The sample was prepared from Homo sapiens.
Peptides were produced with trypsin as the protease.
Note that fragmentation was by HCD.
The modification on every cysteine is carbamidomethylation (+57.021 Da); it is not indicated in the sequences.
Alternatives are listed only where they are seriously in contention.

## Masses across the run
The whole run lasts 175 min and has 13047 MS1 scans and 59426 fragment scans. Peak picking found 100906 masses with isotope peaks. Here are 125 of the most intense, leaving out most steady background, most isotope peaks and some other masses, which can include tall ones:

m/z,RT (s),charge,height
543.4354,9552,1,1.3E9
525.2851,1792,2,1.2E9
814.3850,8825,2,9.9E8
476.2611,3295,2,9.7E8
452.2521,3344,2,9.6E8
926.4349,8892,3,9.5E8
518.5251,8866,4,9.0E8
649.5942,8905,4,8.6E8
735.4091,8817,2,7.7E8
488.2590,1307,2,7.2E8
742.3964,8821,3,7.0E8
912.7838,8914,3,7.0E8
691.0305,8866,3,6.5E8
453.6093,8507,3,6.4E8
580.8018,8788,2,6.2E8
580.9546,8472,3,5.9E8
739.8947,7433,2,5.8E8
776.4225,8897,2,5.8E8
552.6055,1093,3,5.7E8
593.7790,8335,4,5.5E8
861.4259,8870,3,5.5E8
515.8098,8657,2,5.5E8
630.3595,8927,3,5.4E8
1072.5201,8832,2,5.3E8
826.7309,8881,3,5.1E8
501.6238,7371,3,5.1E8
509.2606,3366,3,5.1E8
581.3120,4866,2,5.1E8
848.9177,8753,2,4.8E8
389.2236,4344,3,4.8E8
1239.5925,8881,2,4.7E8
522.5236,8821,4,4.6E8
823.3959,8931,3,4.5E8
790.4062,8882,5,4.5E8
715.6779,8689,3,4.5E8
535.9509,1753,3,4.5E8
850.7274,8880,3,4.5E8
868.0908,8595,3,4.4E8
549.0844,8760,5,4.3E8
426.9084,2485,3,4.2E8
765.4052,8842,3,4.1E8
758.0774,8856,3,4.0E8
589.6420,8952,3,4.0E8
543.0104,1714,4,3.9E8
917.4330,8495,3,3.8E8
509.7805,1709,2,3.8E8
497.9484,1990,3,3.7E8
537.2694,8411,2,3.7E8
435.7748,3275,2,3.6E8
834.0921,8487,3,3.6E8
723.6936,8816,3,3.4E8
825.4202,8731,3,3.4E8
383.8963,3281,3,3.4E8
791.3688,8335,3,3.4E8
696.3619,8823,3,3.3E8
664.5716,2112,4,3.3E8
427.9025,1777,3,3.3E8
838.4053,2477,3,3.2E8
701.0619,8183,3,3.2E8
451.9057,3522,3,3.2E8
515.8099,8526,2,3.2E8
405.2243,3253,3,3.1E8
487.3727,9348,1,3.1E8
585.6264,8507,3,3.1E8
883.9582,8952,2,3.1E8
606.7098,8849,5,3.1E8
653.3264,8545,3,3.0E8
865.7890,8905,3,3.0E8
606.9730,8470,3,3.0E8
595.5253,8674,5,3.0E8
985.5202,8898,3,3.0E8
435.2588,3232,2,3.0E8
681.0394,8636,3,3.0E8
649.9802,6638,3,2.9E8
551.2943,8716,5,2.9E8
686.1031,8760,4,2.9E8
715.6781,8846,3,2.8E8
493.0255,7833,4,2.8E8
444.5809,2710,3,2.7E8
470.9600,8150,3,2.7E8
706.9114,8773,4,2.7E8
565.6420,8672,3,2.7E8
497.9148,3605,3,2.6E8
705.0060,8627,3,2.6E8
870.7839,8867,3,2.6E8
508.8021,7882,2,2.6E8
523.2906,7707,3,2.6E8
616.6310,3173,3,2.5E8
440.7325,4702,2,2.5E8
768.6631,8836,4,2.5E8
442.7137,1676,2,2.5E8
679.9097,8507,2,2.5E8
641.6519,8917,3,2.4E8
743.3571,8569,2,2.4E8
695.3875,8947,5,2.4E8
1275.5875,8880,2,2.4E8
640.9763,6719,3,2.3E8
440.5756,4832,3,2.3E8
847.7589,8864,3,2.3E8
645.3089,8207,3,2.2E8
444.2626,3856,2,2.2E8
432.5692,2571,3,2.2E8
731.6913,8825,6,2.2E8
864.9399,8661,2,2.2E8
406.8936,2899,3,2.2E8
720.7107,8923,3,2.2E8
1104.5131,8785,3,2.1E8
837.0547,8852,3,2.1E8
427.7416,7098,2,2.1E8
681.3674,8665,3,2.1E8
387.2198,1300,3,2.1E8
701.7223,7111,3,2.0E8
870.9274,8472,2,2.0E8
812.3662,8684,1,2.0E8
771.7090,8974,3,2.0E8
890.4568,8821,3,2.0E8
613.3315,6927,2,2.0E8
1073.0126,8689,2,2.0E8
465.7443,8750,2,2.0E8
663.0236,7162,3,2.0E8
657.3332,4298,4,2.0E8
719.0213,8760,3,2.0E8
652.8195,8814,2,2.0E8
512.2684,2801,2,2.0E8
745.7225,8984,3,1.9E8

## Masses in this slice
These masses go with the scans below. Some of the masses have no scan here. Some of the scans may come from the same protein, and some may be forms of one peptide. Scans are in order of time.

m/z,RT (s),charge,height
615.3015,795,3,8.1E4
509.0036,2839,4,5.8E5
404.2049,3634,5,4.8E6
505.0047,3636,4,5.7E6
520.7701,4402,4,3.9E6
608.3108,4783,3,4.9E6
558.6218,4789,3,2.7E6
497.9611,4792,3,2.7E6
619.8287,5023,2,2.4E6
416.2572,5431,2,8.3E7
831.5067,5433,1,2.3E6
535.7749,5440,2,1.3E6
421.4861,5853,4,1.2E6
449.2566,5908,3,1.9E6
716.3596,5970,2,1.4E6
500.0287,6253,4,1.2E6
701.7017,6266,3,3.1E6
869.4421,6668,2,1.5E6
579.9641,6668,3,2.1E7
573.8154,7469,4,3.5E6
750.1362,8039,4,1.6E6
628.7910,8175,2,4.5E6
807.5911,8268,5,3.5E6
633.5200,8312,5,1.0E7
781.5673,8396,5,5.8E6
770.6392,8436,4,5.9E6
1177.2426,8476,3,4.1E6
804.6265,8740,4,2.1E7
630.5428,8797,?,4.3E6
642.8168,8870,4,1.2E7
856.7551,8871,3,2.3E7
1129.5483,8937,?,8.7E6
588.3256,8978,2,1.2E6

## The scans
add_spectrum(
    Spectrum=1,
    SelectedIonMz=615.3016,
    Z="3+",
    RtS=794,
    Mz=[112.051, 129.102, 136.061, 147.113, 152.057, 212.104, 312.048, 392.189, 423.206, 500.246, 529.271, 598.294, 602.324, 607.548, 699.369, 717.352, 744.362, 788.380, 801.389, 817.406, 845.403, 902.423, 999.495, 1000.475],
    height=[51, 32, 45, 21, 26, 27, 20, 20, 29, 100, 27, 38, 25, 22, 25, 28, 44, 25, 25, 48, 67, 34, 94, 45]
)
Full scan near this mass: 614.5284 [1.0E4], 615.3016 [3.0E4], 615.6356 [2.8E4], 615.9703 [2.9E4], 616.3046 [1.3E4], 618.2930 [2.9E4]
Call: ARATESQTPNADQGAQAK
Probability correct: 90%
Assignments: 129.102 -> y1-H2O | 147.113 -> y1 | 212.104 -> internal PN | 423.206 -> b8++ | 500.246 -> y10++ | 529.271 -> b5 | 598.294 -> b6-H2O | 602.324 -> y6 | 717.352 -> y7 | 744.362 -> b7 | 788.380 -> y8 | 845.403 -> b8 | 902.423 -> y9 | 999.495 -> y10

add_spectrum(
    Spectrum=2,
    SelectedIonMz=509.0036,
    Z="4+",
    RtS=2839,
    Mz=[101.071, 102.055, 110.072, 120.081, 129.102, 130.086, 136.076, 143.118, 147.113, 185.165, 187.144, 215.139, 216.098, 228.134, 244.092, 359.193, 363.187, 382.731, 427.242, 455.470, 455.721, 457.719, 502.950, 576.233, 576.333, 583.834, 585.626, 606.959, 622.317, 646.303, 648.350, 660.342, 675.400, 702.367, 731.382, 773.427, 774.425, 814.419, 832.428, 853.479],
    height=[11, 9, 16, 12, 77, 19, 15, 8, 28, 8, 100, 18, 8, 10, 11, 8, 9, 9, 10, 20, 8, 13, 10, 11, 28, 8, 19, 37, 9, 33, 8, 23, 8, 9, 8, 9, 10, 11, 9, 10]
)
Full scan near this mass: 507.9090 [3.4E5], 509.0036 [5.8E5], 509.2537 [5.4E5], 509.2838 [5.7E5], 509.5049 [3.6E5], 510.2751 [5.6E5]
Call: TLPGM(ox)HHPIQMKPADSEK
Probability correct: 70%
Lower-ranked matches: TLPGMHHPIQM(ox)KPADSEK 20%; anything else 10%
Assignments (first sequence): 101.071 -> imm. Q | 102.055 -> imm. E | 110.072 -> imm. H | 129.102 -> y1-H2O | 130.086 -> y1-NH3 | 147.113 -> y1 | 187.144 -> a2 | 215.139 -> b2 | 363.187 -> y3 | 455.470 -> y16++++ | 455.721 -> y16++++ isotope | 576.233 -> internal PGM(ox)HH | 606.959 -> y16+++ | 622.317 -> y11++ | 646.303 -> y6

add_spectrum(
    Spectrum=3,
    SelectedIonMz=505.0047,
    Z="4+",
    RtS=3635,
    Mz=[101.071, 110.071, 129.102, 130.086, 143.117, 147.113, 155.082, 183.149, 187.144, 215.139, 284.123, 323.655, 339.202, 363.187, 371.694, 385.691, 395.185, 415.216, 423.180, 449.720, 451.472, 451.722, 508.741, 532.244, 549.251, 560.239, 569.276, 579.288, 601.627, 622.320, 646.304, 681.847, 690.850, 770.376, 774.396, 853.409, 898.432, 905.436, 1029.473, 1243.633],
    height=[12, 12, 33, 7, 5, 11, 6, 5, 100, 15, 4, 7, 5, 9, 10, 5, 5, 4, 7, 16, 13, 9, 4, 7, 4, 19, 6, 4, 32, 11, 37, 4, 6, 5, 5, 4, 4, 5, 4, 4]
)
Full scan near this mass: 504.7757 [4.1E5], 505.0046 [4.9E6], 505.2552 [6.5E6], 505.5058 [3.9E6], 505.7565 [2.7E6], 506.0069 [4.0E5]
Call: TLPGMHHPIQMKPADSEK
Probability correct: 99%
Assignments: 101.071 -> imm. Q | 110.071 -> imm. H | 129.102 -> y1-H2O | 130.086 -> y1-NH3 | 147.113 -> y1 | 155.082 -> internal PG | 187.144 -> a2 | 215.139 -> b2 | 284.123 -> internal PAD | 323.655 -> y6++ | 339.202 -> internal PIQ | 363.187 -> y3 | 415.216 -> y11+++ | 423.180 -> internal PGMH | 451.472 -> y16++++ | 451.722 -> y16++++ isotope | 508.741 -> y9-NH3++ | 549.251 -> y5 | 560.239 -> internal PGMHH | 569.276 -> y15+++ | 601.627 -> y16+++ | 622.320 -> y11++ | 646.304 -> y6 | 681.847 -> y12-H2O++ | 690.850 -> y12++ | 774.396 -> y7 | 853.409 -> y15++ | 905.436 -> y8 | 1243.633 -> y11

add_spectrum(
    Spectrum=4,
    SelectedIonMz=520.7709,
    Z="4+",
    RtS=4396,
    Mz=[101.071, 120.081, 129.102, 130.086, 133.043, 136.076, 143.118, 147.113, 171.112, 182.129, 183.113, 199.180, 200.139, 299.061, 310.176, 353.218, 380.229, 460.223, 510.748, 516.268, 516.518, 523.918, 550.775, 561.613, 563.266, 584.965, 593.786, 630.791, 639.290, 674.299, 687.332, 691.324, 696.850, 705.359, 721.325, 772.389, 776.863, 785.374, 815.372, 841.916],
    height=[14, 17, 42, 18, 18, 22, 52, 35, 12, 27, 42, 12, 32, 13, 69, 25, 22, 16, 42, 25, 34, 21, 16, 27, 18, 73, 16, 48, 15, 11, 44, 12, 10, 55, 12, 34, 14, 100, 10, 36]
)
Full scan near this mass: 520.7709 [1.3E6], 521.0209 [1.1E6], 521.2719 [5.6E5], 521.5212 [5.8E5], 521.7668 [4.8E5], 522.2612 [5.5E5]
Call: QVGIICGQESTRRIGDYK
Probability correct: 90%
Assignments: 101.071 -> a1 | 129.102 -> y1-H2O | 130.086 -> y1-NH3 | 133.043 -> imm. C(cam) | 136.076 -> imm. Y | 143.118 -> internal GI-CO | 147.113 -> y1 | 171.112 -> internal GI | 200.139 -> a2 | 310.176 -> y2 | 380.229 -> b4-H2O | 516.268 -> prec-H2O++++ | 516.518 -> prec-NH3++++ | 523.918 -> y13+++ | 561.613 -> y14+++ | 696.850 -> y12-NH3++ | 705.359 -> y12++ | 776.863 -> y13-NH3++ | 785.374 -> y13++ | 841.916 -> y14++

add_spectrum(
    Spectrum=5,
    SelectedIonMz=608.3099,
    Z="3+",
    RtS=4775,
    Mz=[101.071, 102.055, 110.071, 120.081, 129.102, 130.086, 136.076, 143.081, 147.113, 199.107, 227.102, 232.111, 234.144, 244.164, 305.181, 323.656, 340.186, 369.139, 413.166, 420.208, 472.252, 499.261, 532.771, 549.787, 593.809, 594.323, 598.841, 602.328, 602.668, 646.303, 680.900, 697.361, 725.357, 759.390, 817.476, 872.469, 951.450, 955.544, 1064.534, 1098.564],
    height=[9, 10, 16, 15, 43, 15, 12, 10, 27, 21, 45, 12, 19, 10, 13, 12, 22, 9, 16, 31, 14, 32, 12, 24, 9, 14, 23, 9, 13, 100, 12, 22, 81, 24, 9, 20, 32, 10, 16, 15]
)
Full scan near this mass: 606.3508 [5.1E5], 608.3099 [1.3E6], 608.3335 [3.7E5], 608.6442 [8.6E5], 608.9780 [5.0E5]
Call: SRPASPEPELLPEADSK
Probability correct: 99%
Assignments: 102.055 -> imm. E | 129.102 -> y1-H2O | 130.086 -> y1-NH3 | 147.113 -> y1 | 199.107 -> internal PE-CO | 227.102 -> internal PE | 234.144 -> y2 | 323.656 -> y6++ | 340.186 -> internal PEL | 413.166 -> internal PEAD | 420.208 -> y4 | 499.261 -> b5 | 532.771 -> b10++ | 549.787 -> y10++ | 646.303 -> y6 | 697.361 -> a7 | 725.357 -> b7 | 759.390 -> y7 | 872.469 -> y8 | 951.450 -> b9 | 1064.534 -> b10 | 1098.564 -> y10

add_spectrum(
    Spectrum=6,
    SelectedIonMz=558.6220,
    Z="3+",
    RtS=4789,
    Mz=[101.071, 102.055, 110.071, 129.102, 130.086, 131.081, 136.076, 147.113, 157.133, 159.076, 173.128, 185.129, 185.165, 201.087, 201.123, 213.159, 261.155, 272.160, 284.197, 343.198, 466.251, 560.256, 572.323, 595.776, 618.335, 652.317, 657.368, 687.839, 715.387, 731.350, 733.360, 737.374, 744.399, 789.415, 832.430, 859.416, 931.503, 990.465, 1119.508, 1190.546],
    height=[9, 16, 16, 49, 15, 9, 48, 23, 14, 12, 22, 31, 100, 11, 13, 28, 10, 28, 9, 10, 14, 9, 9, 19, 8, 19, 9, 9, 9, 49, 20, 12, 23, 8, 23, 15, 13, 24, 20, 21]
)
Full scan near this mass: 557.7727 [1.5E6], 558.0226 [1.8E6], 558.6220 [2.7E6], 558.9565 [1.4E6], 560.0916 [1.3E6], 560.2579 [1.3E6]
Call: VISALAEMDSGPNKNK
Probability correct: 99%
Assignments: 102.055 -> imm. E | 129.102 -> y1-H2O | 130.086 -> y1-NH3 | 131.081 -> y2++ | 147.113 -> y1 | 157.133 -> internal AL-CO | 159.076 -> internal SA | 173.128 -> internal IS-CO | 185.129 -> internal AL | 185.165 -> a2 | 201.087 -> internal AE | 201.123 -> internal IS | 213.159 -> b2 | 261.155 -> y2 | 272.160 -> internal ISA | 343.198 -> internal SALA | 560.256 -> y10++ | 595.776 -> y11++ | 652.317 -> y12++ | 657.368 -> y6 | 687.839 -> y13++ | 731.350 -> y14++ | 744.399 -> y7 | 990.465 -> y9 | 1119.508 -> y10 | 1190.546 -> y11

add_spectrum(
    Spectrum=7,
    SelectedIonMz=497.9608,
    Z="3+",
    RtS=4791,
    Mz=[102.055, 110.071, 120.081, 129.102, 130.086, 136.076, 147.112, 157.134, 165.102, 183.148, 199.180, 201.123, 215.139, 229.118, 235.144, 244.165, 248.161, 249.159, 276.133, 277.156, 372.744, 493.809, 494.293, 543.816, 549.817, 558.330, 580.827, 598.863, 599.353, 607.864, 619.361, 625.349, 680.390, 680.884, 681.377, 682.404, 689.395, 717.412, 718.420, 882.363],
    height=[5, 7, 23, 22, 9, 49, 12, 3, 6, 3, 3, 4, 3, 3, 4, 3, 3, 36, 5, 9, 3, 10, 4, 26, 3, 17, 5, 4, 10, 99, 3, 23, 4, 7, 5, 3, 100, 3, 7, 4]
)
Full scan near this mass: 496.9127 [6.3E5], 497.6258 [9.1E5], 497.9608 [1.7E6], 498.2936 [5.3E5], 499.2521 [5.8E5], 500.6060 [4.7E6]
Call: IYVEIERARLTK isolated at M+1
Probability correct: 99%
Assignments: 102.055 -> imm. E | 129.102 -> y1-H2O | 130.086 -> y1-NH3 | 136.076 -> imm. Y | 147.112 -> y1 | 201.123 -> internal VE-CO | 215.139 -> internal LT | 229.118 -> internal VE | 248.161 -> y2 | 249.159 -> a2 | 277.156 -> b2 | 372.744 -> y6++ | 493.809 -> y8++ | 549.817 -> y9-NH3++ | 558.330 -> y9++ | 598.863 -> y10-H2O++ | 599.353 -> y10-NH3++ | 607.864 -> y10++ | 680.390 -> y11-H2O++ | 680.884 -> y11-NH3++ | 689.395 -> y11++

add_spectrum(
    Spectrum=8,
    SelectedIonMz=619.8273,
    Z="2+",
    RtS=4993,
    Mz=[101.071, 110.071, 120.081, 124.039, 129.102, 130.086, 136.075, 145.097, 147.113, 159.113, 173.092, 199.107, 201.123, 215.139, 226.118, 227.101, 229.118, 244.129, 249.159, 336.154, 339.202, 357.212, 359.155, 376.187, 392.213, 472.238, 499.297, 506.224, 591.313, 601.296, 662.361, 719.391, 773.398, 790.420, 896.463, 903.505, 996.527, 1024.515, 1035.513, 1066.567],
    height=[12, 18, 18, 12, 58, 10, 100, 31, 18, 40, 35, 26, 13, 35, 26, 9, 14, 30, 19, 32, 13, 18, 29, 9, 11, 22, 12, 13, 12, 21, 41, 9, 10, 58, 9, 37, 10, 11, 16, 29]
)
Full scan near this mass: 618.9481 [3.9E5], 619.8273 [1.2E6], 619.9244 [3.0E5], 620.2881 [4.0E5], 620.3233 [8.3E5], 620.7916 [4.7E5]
Call: TAYLQYRQPV
Probability correct: 99%
Assignments: 101.071 -> imm. Q | 136.075 -> imm. Y | 145.097 -> a2 | 173.092 -> b2 | 215.139 -> y2 | 226.118 -> internal QP | 336.154 -> b3 | 499.297 -> y4 | 662.361 -> y5 | 773.398 -> y6-NH3 | 790.420 -> y6 | 896.463 -> b7 | 903.505 -> y7 | 996.527 -> a8 | 1024.515 -> b8 | 1066.567 -> y8

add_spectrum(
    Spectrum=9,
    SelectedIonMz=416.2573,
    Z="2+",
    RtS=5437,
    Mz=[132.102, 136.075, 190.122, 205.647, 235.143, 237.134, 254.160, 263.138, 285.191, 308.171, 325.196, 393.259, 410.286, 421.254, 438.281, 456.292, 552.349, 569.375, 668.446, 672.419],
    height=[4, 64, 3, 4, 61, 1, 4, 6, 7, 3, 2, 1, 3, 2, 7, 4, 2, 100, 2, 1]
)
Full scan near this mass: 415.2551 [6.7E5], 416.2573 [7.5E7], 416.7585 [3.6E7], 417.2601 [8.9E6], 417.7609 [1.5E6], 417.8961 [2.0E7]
Call: YVPRAIL
Probability correct: 85%
Lower-ranked matches: anything else 15%
Assignments: 132.102 -> y1 | 136.075 -> imm. Y | 235.143 -> a2 | 254.160 -> internal PR | 263.138 -> b2 | 285.191 -> y5++ | 325.196 -> internal PRA | 438.281 -> internal PRAI | 552.349 -> y5-NH3 | 569.375 -> y5 | 668.446 -> y6

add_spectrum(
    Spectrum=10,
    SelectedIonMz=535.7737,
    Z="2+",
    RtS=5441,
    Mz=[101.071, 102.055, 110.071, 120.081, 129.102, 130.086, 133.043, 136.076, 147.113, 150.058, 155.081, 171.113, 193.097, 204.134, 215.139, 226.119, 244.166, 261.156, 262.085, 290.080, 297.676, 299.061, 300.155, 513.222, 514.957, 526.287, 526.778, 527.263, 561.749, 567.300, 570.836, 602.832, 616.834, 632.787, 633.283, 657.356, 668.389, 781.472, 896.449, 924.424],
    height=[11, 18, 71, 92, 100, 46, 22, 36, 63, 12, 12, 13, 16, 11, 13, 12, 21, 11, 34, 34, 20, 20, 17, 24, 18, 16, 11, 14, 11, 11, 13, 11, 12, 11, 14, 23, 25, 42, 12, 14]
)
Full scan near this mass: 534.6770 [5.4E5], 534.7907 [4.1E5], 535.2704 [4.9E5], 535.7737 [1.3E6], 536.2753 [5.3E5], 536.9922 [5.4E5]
Call: CEIARFFK
Probability correct: 90%
Assignments: 102.055 -> imm. E | 120.081 -> imm. F | 129.102 -> y1-H2O | 130.086 -> y1-NH3 | 133.043 -> a1 | 147.113 -> y1 | 262.085 -> a2 | 290.080 -> b2 | 527.263 -> prec-NH3++ | 668.389 -> y5 | 781.472 -> y6

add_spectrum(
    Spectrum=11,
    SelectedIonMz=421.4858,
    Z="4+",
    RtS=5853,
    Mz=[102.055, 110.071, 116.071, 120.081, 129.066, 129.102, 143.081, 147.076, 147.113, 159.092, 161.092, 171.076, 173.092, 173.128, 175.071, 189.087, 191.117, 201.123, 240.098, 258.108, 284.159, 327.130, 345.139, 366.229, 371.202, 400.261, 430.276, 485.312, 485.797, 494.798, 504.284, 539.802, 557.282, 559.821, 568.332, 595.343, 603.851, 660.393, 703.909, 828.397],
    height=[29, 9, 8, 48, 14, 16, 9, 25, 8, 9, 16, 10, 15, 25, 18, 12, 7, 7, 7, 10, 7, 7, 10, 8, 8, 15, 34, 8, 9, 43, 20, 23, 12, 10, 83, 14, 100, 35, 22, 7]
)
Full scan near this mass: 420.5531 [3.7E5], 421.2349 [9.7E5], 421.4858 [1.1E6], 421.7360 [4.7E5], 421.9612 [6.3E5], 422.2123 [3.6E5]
Call: SSTSLAFESRLSRLK isolated at M+1
Probability correct: 99%
Assignments: 102.055 -> imm. E | 120.081 -> imm. F | 129.102 -> y1-H2O | 147.076 -> a2 | 147.113 -> y1 | 161.092 -> internal ST-CO | 171.076 -> internal ST-H2O | 173.128 -> internal SL-CO | 175.071 -> b2 | 189.087 -> internal ST | 201.123 -> internal SL | 258.108 -> b3-H2O | 345.139 -> b4-H2O | 430.276 -> y7++ | 485.797 -> y8-H2O++ | 494.798 -> y8++ | 559.821 -> y9-NH3++ | 568.332 -> y9++ | 595.343 -> y10-NH3++ | 603.851 -> y10++ | 660.393 -> y11++ | 703.909 -> y12++

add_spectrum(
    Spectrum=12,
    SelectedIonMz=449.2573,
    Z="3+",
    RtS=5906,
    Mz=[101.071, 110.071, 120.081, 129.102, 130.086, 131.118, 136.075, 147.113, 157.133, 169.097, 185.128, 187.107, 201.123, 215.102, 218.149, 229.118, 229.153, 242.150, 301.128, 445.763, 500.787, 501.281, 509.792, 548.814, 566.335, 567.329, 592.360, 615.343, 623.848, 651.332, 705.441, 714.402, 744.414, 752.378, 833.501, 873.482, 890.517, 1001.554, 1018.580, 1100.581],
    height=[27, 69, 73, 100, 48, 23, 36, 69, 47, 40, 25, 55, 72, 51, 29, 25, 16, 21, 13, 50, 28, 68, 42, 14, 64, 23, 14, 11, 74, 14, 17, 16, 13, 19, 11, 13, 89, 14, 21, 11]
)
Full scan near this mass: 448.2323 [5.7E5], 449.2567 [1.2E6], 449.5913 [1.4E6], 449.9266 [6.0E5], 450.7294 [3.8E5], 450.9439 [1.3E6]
Call: VDLQGQLRFAAK
Probability correct: 99%
Assignments: 101.071 -> imm. Q | 120.081 -> imm. F | 129.102 -> y1-H2O | 130.086 -> y1-NH3 | 147.113 -> y1 | 187.107 -> a2 | 201.123 -> y2-NH3 | 215.102 -> b2 | 218.149 -> y2 | 229.118 -> internal DL | 242.150 -> internal LQ | 445.763 -> y8++ | 501.281 -> y9-NH3++ | 509.792 -> y9++ | 566.335 -> y10++ | 592.360 -> y5 | 623.848 -> y11++ | 705.441 -> y6 | 833.501 -> y7 | 890.517 -> y8 | 1001.554 -> y9-NH3 | 1018.580 -> y9

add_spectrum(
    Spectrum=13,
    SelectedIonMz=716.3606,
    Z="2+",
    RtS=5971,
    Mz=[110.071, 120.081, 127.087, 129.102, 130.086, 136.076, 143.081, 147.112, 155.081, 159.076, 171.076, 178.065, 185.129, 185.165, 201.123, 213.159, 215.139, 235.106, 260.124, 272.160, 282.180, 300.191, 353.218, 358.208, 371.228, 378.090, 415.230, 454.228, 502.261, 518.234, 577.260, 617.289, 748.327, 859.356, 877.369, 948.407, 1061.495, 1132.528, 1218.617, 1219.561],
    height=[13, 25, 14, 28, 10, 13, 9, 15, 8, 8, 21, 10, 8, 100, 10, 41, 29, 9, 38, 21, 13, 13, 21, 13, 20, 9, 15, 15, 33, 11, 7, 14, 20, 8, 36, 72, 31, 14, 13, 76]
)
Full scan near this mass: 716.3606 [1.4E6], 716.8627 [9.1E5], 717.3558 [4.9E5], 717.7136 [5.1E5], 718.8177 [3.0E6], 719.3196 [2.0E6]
Compared with scan 6, the neutral mass is about 242.14 Da lighter. The peaks in common include scan 6's b2 and y1. Moved by the same mass: that scan's y6 to 415.230 (y4 here), y7 to 502.261 (y5 here), y9 to 748.327 (y7 here), y10 to 877.369 (y8 here), y11 to 948.407 (y9 here).
Call: VISALAEMDSGPNK
Probability correct: 99%
Assignments: 127.087 -> internal GP-CO | 129.102 -> y1-H2O | 130.086 -> y1-NH3 | 147.112 -> y1 | 155.081 -> internal GP | 159.076 -> internal SA | 185.129 -> internal AL | 185.165 -> a2 | 201.123 -> internal IS | 213.159 -> b2 | 272.160 -> internal ISA | 282.180 -> b3-H2O | 300.191 -> b3 | 353.218 -> b4-H2O | 358.208 -> y3 | 371.228 -> b4 | 415.230 -> y4 | 502.261 -> y5 | 617.289 -> y6 | 748.327 -> y7 | 859.356 -> y8-H2O | 877.369 -> y8 | 948.407 -> y9 | 1061.495 -> y10 | 1132.528 -> y11 | 1219.561 -> y12

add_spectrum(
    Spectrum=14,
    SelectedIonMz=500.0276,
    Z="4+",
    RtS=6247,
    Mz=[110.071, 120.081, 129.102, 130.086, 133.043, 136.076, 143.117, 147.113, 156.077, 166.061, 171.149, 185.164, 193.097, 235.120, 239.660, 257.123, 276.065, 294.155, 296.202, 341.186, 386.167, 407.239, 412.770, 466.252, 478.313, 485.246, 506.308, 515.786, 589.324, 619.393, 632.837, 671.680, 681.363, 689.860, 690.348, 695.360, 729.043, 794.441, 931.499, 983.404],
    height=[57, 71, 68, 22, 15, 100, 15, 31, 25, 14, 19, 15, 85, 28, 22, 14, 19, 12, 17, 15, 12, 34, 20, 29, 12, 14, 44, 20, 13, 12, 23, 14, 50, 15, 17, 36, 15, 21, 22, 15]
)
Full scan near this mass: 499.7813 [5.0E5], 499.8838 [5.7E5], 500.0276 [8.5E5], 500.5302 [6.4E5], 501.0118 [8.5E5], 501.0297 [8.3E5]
Call: VIHGVINSFVHVEQYKK
Probability correct: 99%
Assignments: 110.071 -> imm. H | 120.081 -> imm. F | 129.102 -> y1-H2O | 130.086 -> y1-NH3 | 136.076 -> imm. Y | 147.113 -> y1 | 185.164 -> a2 | 294.155 -> internal HGV | 407.239 -> b4 | 466.252 -> y7++ | 478.313 -> a5 | 506.308 -> b5 | 515.786 -> y8++ | 589.324 -> y9++ | 619.393 -> b6 | 632.837 -> y10++ | 689.860 -> y11++ | 794.441 -> y6 | 931.499 -> y7

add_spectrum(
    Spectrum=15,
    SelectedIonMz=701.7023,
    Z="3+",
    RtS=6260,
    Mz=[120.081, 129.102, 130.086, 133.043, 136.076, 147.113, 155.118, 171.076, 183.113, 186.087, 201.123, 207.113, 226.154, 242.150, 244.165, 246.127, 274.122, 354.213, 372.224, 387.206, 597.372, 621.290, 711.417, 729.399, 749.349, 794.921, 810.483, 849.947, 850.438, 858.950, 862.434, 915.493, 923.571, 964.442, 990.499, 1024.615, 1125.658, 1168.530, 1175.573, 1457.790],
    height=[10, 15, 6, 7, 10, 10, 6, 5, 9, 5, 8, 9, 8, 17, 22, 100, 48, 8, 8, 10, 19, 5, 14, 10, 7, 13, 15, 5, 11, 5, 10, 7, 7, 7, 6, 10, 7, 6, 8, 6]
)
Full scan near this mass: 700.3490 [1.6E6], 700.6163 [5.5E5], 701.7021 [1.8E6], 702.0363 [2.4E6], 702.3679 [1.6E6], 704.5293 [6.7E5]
Call: CIIQMSGSTTTIVNPKQPK
Probability correct: 99%
Assignments: 129.102 -> y1-H2O | 130.086 -> y1-NH3 | 133.043 -> a1 | 147.113 -> y1 | 226.154 -> y2-H2O | 242.150 -> y4-NH3++ | 244.165 -> y2 | 246.127 -> a2 | 274.122 -> b2 | 354.213 -> y3-H2O | 372.224 -> y3 | 387.206 -> b3 | 597.372 -> y5 | 711.417 -> y6 | 729.399 -> y14++ | 794.921 -> y15++ | 810.483 -> y7 | 849.947 -> y16-H2O++ | 850.438 -> y16-NH3++ | 858.950 -> y16++ | 915.493 -> y17++ | 923.571 -> y8 | 1024.615 -> y9 | 1125.658 -> y10 | 1457.790 -> y14

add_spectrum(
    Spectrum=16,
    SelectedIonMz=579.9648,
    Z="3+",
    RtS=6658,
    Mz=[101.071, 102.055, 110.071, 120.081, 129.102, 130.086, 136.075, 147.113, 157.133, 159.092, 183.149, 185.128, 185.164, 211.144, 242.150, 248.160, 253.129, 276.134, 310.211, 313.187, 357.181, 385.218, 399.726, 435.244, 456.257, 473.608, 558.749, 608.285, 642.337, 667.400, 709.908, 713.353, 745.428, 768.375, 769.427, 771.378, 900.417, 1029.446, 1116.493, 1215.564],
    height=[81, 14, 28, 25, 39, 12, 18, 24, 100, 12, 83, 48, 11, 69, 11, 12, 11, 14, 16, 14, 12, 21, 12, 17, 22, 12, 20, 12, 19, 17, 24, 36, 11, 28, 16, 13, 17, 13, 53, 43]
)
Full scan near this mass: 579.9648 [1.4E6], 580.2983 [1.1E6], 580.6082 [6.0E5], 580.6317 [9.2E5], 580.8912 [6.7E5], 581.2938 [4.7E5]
Call: ALQPIVSEEEWAHTK
Probability correct: 99%
Assignments: 101.071 -> imm. Q | 102.055 -> imm. E | 110.071 -> imm. H | 129.102 -> y1-H2O | 130.086 -> y1-NH3 | 147.113 -> y1 | 157.133 -> a2 | 159.092 -> imm. W | 183.149 -> internal PI-CO | 185.128 -> b2 | 211.144 -> internal PI | 242.150 -> internal LQ | 248.160 -> y2 | 310.211 -> internal PIV | 313.187 -> b3 | 385.218 -> y3 | 456.257 -> y4 | 558.749 -> y9++ | 608.285 -> y10++ | 642.337 -> y5 | 713.353 -> y12++ | 768.375 -> y13-H2O++ | 771.378 -> y6 | 900.417 -> y7 | 1116.493 -> y9 | 1215.564 -> y10

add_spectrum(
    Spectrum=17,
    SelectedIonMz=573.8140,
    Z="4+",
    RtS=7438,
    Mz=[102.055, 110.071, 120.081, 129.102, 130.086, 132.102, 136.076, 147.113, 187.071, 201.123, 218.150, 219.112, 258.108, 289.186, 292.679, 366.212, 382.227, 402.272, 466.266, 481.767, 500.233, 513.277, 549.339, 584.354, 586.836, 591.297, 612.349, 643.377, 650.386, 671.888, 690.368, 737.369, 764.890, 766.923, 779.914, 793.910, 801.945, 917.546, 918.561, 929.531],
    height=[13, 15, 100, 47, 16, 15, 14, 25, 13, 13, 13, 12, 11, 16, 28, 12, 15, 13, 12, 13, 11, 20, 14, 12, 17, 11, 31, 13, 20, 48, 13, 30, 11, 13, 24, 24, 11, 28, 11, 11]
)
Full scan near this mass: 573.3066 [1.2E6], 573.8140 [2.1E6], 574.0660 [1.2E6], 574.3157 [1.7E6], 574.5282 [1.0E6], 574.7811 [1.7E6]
Call: GNLRVREHPLLGPYVEDLSK
Probability correct: 90%
Assignments: 102.055 -> imm. E | 110.071 -> imm. H | 129.102 -> y1-H2O | 130.086 -> y1-NH3 | 136.076 -> imm. Y | 147.113 -> y1 | 481.767 -> b8++ | 586.836 -> b10++ | 591.297 -> y5 | 643.377 -> b11++ | 671.888 -> b12++ | 690.368 -> y6 | 801.945 -> b14++

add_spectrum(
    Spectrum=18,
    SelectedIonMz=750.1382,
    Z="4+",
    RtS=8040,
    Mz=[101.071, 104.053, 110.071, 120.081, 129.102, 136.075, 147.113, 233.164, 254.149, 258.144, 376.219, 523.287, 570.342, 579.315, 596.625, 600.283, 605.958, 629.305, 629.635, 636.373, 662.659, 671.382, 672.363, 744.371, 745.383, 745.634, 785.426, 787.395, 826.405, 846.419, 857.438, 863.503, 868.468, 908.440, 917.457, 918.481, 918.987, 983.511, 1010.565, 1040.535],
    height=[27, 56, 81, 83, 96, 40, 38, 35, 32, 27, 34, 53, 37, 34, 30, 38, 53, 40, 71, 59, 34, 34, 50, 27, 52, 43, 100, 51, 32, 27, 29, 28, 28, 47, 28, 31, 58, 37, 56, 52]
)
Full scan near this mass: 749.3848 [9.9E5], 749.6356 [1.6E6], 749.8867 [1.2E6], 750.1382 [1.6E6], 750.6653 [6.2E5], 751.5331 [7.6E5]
Call: ARTVAATNMNETSSRSHAVFNIIFTQK isolated at M+3
Probability correct: 85%
Lower-ranked matches: anything else 15%
Assignments: 101.071 -> imm. Q | 104.053 -> imm. M | 110.071 -> imm. H | 120.081 -> imm. F | 129.102 -> y1-H2O | 147.113 -> y1 | 258.144 -> y2-NH3 | 376.219 -> y3 | 523.287 -> y4 | 570.342 -> b6 | 629.305 -> b18+++ | 629.635 -> b18+++ isotope | 636.373 -> y5 | 671.382 -> b7 | 785.426 -> b8 | 863.503 -> y7 | 1010.565 -> y8

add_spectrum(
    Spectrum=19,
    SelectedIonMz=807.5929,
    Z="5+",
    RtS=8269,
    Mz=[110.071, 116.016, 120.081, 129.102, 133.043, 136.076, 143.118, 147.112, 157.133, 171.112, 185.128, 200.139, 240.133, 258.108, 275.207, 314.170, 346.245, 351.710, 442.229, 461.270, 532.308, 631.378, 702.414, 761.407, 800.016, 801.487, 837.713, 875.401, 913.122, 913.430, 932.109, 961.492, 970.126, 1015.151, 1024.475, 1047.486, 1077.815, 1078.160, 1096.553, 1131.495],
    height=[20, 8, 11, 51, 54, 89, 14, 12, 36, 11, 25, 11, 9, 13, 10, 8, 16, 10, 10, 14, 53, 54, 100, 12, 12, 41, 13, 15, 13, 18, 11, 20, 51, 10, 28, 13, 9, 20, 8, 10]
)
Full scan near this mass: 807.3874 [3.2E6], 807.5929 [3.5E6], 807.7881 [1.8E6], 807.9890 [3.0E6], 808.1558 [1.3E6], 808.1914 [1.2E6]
Call: ALEQKPDDAQYYCQRAYCHILLGNYCVAVADAKK isolated at M+2
Probability correct: 95%
Assignments: 110.071 -> imm. H | 129.102 -> y1-H2O | 133.043 -> imm. C(cam) | 136.076 -> imm. Y | 143.118 -> internal LG-CO | 147.112 -> y1 | 157.133 -> a2 | 171.112 -> internal LG | 185.128 -> b2 | 200.139 -> internal AK | 258.108 -> internal EQ | 275.207 -> y2 | 314.170 -> b3 | 346.245 -> y3 | 351.710 -> y7++ | 442.229 -> b4 | 461.270 -> y4 | 532.308 -> y5 | 631.378 -> y6 | 702.414 -> y7 | 761.407 -> y14++ | 800.016 -> b19+++ | 801.487 -> y8 | 837.713 -> b20+++ | 875.401 -> b21+++ | 932.109 -> b23+++ | 970.126 -> b24+++ | 1024.475 -> b25+++ | 1077.815 -> b26+++

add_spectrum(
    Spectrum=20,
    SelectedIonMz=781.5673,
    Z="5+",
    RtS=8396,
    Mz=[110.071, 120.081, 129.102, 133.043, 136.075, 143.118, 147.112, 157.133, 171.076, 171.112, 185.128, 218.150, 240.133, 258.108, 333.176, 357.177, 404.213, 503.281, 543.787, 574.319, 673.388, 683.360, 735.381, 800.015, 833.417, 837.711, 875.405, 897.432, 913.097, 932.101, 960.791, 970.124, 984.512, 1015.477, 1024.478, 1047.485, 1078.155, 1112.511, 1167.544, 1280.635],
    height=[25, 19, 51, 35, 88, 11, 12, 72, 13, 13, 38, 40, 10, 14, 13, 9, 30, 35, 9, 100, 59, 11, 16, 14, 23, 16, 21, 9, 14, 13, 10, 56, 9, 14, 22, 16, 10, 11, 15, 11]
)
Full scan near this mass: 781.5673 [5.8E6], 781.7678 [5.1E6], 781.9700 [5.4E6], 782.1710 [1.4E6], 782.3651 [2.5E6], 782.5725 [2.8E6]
Call: ALEQKPDDAQYYCQRAYCHILLGNYCVAVADAK
Probability correct: 99%
Assignments: 110.071 -> imm. H | 129.102 -> y1-H2O | 133.043 -> imm. C(cam) | 136.075 -> imm. Y | 143.118 -> internal LG-CO | 147.112 -> y1 | 157.133 -> a2 | 171.112 -> internal LG | 185.128 -> b2 | 218.150 -> y2 | 258.108 -> internal EQ | 333.176 -> y3 | 357.177 -> internal AVAD | 404.213 -> y4 | 503.281 -> y5 | 574.319 -> y6 | 673.388 -> y7 | 800.015 -> b19+++ | 833.417 -> y8 | 837.711 -> b20+++ | 875.405 -> b21+++ | 897.432 -> b8 | 913.097 -> b22+++ | 932.101 -> b23+++ | 970.124 -> b24+++ | 1024.478 -> b25+++ | 1167.544 -> y11 | 1280.635 -> y12

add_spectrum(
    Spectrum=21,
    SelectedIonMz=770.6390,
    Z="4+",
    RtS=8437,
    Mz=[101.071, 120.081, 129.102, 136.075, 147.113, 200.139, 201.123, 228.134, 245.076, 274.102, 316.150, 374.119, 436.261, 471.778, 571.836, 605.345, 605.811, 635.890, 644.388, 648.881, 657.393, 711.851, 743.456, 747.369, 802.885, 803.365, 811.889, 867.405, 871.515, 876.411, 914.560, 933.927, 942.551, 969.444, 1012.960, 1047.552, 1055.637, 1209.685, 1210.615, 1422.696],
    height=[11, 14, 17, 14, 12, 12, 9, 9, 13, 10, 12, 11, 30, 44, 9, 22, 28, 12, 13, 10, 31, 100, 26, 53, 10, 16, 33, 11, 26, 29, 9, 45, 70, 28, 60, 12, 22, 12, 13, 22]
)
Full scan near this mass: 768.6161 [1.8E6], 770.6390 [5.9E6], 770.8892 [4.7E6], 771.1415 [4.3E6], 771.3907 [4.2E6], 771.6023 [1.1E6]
Call: GFLRVAVQAISADEEAPDYGSGVRQSGTAK
Probability correct: 90%
Assignments: 101.071 -> imm. Q | 120.081 -> imm. F | 129.102 -> y1-H2O | 136.075 -> imm. Y | 147.113 -> y1 | 200.139 -> y2-H2O | 201.123 -> y2-NH3 | 228.134 -> internal VQ | 245.076 -> internal DE | 274.102 -> internal SAD | 374.119 -> internal DEE | 436.261 -> b8++ | 471.778 -> b9++ | 571.836 -> b11++ | 605.811 -> y12++ | 644.388 -> b6 | 711.851 -> y14++ | 743.456 -> b7 | 747.369 -> y15++ | 802.885 -> y16-H2O++ | 811.889 -> y16++ | 867.405 -> y17-H2O++ | 871.515 -> b8 | 876.411 -> y17++ | 914.560 -> a9 | 933.927 -> y18++ | 942.551 -> b9 | 969.444 -> y19++ | 1012.960 -> y20++ | 1047.552 -> y11 | 1055.637 -> b10 | 1210.615 -> y12 | 1422.696 -> y14

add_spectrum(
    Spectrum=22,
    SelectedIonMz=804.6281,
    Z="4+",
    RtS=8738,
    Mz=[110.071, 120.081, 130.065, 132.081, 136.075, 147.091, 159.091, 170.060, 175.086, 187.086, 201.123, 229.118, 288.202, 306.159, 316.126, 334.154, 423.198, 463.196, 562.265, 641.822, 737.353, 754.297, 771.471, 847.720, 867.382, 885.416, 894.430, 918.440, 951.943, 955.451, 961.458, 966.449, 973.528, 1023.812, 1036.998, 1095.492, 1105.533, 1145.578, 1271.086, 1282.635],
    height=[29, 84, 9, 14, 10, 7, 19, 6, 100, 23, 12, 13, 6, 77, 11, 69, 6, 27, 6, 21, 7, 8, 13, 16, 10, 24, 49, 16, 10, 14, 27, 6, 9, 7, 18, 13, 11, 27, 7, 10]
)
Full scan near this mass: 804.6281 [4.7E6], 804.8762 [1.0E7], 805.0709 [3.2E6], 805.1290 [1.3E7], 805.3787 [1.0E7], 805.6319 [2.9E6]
Call: FWEVISDEHGIDPTGSYHGDSDLQLERI
Probability correct: 90%
Assignments: 110.071 -> imm. H | 120.081 -> imm. F | 136.075 -> imm. Y | 159.091 -> imm. W | 201.123 -> internal IS | 229.118 -> internal EV | 288.202 -> y2 | 306.159 -> a2 | 316.126 -> internal WE | 334.154 -> b2 | 423.198 -> internal HGID | 463.196 -> b3 | 562.265 -> b4 | 641.822 -> y11++ | 737.353 -> y20+++ | 771.471 -> y6 | 847.720 -> y23+++ | 885.416 -> y24+++ | 894.430 -> y16++ | 918.440 -> y25+++ | 951.943 -> y17++ | 961.458 -> y26+++ | 973.528 -> y8 | 1036.998 -> y19++ | 1105.533 -> y20++ | 1145.578 -> y10 | 1271.086 -> y23++ | 1282.635 -> y11

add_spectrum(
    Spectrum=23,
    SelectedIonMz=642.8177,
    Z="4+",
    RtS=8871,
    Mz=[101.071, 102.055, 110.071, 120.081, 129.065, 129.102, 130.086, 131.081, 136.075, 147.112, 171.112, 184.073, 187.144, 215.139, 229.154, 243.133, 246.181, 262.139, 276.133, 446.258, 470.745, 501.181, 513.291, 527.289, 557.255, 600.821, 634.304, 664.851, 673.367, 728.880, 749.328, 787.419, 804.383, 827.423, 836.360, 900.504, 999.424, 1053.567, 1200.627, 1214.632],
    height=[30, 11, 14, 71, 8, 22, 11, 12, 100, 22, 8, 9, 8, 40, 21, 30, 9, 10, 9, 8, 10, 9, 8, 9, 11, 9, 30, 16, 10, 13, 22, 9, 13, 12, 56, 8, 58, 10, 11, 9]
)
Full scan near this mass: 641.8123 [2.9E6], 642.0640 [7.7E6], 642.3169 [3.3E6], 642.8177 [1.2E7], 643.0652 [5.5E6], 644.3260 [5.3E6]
Call: LEGDAALNRLFQQIYSDGSDEVK
Probability correct: 99%
Assignments: 101.071 -> imm. Q | 102.055 -> imm. E | 120.081 -> imm. F | 129.102 -> y1-H2O | 130.086 -> y1-NH3 | 136.075 -> imm. Y | 147.112 -> y1 | 215.139 -> a2 | 229.154 -> y2-NH3 | 243.133 -> b2 | 246.181 -> y2 | 276.133 -> internal FQ | 470.745 -> b9++ | 527.289 -> b10++ | 557.255 -> b6 | 600.821 -> b11++ | 634.304 -> y6 | 664.851 -> b12++ | 728.880 -> b13++ | 749.328 -> y7 | 836.360 -> y8 | 999.424 -> y9 | 1053.567 -> b10 | 1200.627 -> b11

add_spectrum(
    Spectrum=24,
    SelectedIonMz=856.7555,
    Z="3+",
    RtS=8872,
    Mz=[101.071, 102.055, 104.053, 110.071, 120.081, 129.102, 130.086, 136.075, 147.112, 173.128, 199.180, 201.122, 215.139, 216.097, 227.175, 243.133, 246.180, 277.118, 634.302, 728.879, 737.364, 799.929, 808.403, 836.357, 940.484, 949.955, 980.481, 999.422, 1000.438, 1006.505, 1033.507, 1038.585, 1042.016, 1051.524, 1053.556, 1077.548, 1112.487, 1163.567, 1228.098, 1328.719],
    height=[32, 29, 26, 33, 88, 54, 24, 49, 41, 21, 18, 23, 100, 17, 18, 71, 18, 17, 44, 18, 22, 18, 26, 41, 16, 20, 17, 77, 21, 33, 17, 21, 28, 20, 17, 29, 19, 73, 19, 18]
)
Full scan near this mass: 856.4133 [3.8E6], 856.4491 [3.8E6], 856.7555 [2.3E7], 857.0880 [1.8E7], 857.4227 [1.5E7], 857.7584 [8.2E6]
The same neutral mass as scan 23, at another charge and at about the same time. The peaks in common include scan 23's b2, b10, b13++, y1, y2, y6, y8 and y9.
Call: LEGDAALNRLFQQIYSDGSDEVK
Probability correct: 99%
Assignments: 101.071 -> imm. Q | 102.055 -> imm. E | 120.081 -> imm. F | 129.102 -> y1-H2O | 130.086 -> y1-NH3 | 136.075 -> imm. Y | 147.112 -> y1 | 215.139 -> a2 | 243.133 -> b2 | 246.180 -> y2 | 634.302 -> y6 | 728.879 -> b13++ | 836.357 -> y8 | 940.484 -> b9 | 949.955 -> y16++ | 999.422 -> y9 | 1006.505 -> y17++ | 1033.507 -> y18-NH3++ | 1042.016 -> y18++ | 1053.556 -> b10 | 1077.548 -> y19++ | 1163.567 -> y21++ | 1228.098 -> y22++

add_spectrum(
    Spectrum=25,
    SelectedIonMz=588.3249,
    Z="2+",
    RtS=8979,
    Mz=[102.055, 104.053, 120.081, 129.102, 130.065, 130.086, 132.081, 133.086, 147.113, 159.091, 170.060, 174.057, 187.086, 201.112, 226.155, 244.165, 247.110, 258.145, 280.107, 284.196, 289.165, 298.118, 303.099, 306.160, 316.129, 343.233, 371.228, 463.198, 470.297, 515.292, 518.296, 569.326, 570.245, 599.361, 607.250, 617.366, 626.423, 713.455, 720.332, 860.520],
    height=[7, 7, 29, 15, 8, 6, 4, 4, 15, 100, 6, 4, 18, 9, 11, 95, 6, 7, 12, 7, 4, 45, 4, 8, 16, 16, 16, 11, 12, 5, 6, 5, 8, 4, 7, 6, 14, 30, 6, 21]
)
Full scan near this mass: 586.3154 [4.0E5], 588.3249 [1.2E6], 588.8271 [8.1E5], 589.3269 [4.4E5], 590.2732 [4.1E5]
Call: (ac)-SWFSGLLVPK
Probability correct: 99%
Assignments: 102.055 -> a1 | 120.081 -> imm. F | 129.102 -> y1-H2O | 130.086 -> y1-NH3 | 147.113 -> y1 | 159.091 -> imm. W | 226.155 -> y2-H2O | 244.165 -> y2 | 258.145 -> internal SGL | 284.196 -> internal GLL | 298.118 -> b2-H2O | 316.129 -> b2 | 343.233 -> y3 | 371.228 -> internal SGLL | 463.198 -> b3 | 515.292 -> y9-NH3++ | 607.250 -> b5 | 626.423 -> y6 | 713.455 -> y7 | 720.332 -> b6 | 860.520 -> y8

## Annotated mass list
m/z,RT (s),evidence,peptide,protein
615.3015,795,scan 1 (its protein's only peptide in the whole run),ARATESQTPNADQGAQAK,TRO (rests on one peptide)
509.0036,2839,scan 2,TLPGM(ox)HHPIQMKPADSEK (site uncertain),CELF2
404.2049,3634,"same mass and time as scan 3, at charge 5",TLPGMHHPIQMKPADSEK,CELF2
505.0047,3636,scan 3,TLPGMHHPIQMKPADSEK,CELF2
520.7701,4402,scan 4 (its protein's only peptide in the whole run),QVGIICGQESTRRIGDYK,TAB1 (rests on one peptide)
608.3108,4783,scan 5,SRPASPEPELLPEADSK,KIF1A
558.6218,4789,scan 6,VISALAEMDSGPNKNK,KIF1A
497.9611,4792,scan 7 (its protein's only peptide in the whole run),IYVEIERARLTK isolated at M+1,PSMD12 (rests on one peptide)
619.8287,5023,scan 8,TAYLQYRQPV,CRAT
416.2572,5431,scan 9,YVPRAIL,TUBB2A (or a close relative)
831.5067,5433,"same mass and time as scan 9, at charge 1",YVPRAIL,TUBB2A (or a close relative)
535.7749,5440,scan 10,CEIARFFK,CORO1C
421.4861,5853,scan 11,SSTSLAFESRLSRLK isolated at M+1,SPECC1
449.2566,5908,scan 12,VDLQGQLRFAAK,CRAT
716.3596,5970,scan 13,VISALAEMDSGPNK,KIF1A
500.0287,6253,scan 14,VIHGVINSFVHVEQYKK,CUL2
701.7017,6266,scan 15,CIIQMSGSTTTIVNPKQPK,KIF1A
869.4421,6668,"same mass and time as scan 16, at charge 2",ALQPIVSEEEWAHTK,CRAT
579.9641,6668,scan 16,ALQPIVSEEEWAHTK,CRAT
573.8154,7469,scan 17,GNLRVREHPLLGPYVEDLSK,KIF1A (or a close relative)
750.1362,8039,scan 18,ARTVAATNMNETSSRSHAVFNIIFTQK isolated at M+3,KIF1A
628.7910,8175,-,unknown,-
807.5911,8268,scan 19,ALEQKPDDAQYYCQRAYCHILLGNYCVAVADAKK isolated at M+2,SUGT1
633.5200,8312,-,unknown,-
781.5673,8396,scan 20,ALEQKPDDAQYYCQRAYCHILLGNYCVAVADAK,SUGT1
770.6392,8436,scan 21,GFLRVAVQAISADEEAPDYGSGVRQSGTAK,KIF1A
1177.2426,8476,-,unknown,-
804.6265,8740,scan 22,FWEVISDEHGIDPTGSYHGDSDLQLERI,TUBB2A (or a close relative)
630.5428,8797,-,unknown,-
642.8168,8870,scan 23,LEGDAALNRLFQQIYSDGSDEVK,SUGT1
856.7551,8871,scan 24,LEGDAALNRLFQQIYSDGSDEVK,SUGT1
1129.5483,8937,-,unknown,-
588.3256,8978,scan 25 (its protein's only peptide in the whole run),(ac)-SWFSGLLVPK,ADCY6 (rests on one peptide)

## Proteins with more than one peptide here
- Scans 5, 6, 13, 15, 17, 18 and 21: 7 peptides of Kinesin-like protein KIF1A (KIF1A, Q12756). These scans cover residues 26-44, 164-183, 202-228, 281-296, 881-910 and 1528-1544 of its 1690 residues. 1 of the peptides could also come from a close relative.
- Scans 8, 12 and 16: 3 peptides of Carnitine O-acetyltransferase (CRAT, P43155). These scans cover residues 53-67, 105-114 and 130-141 of its 626 residues.
- Scans 9 and 22: 2 peptides of Tubulin beta-2A chain (TUBB2A, Q13885). These scans cover residues 20-47 and 59-65 of its 445 residues. Each could also come from a close relative.
- Scans 19, 20, 23 and 24: 3 peptides of Protein SGT1 homolog (SUGT1, Q9Y2Z0). These scans cover residues 37-70 and 303-325 of its 365 residues.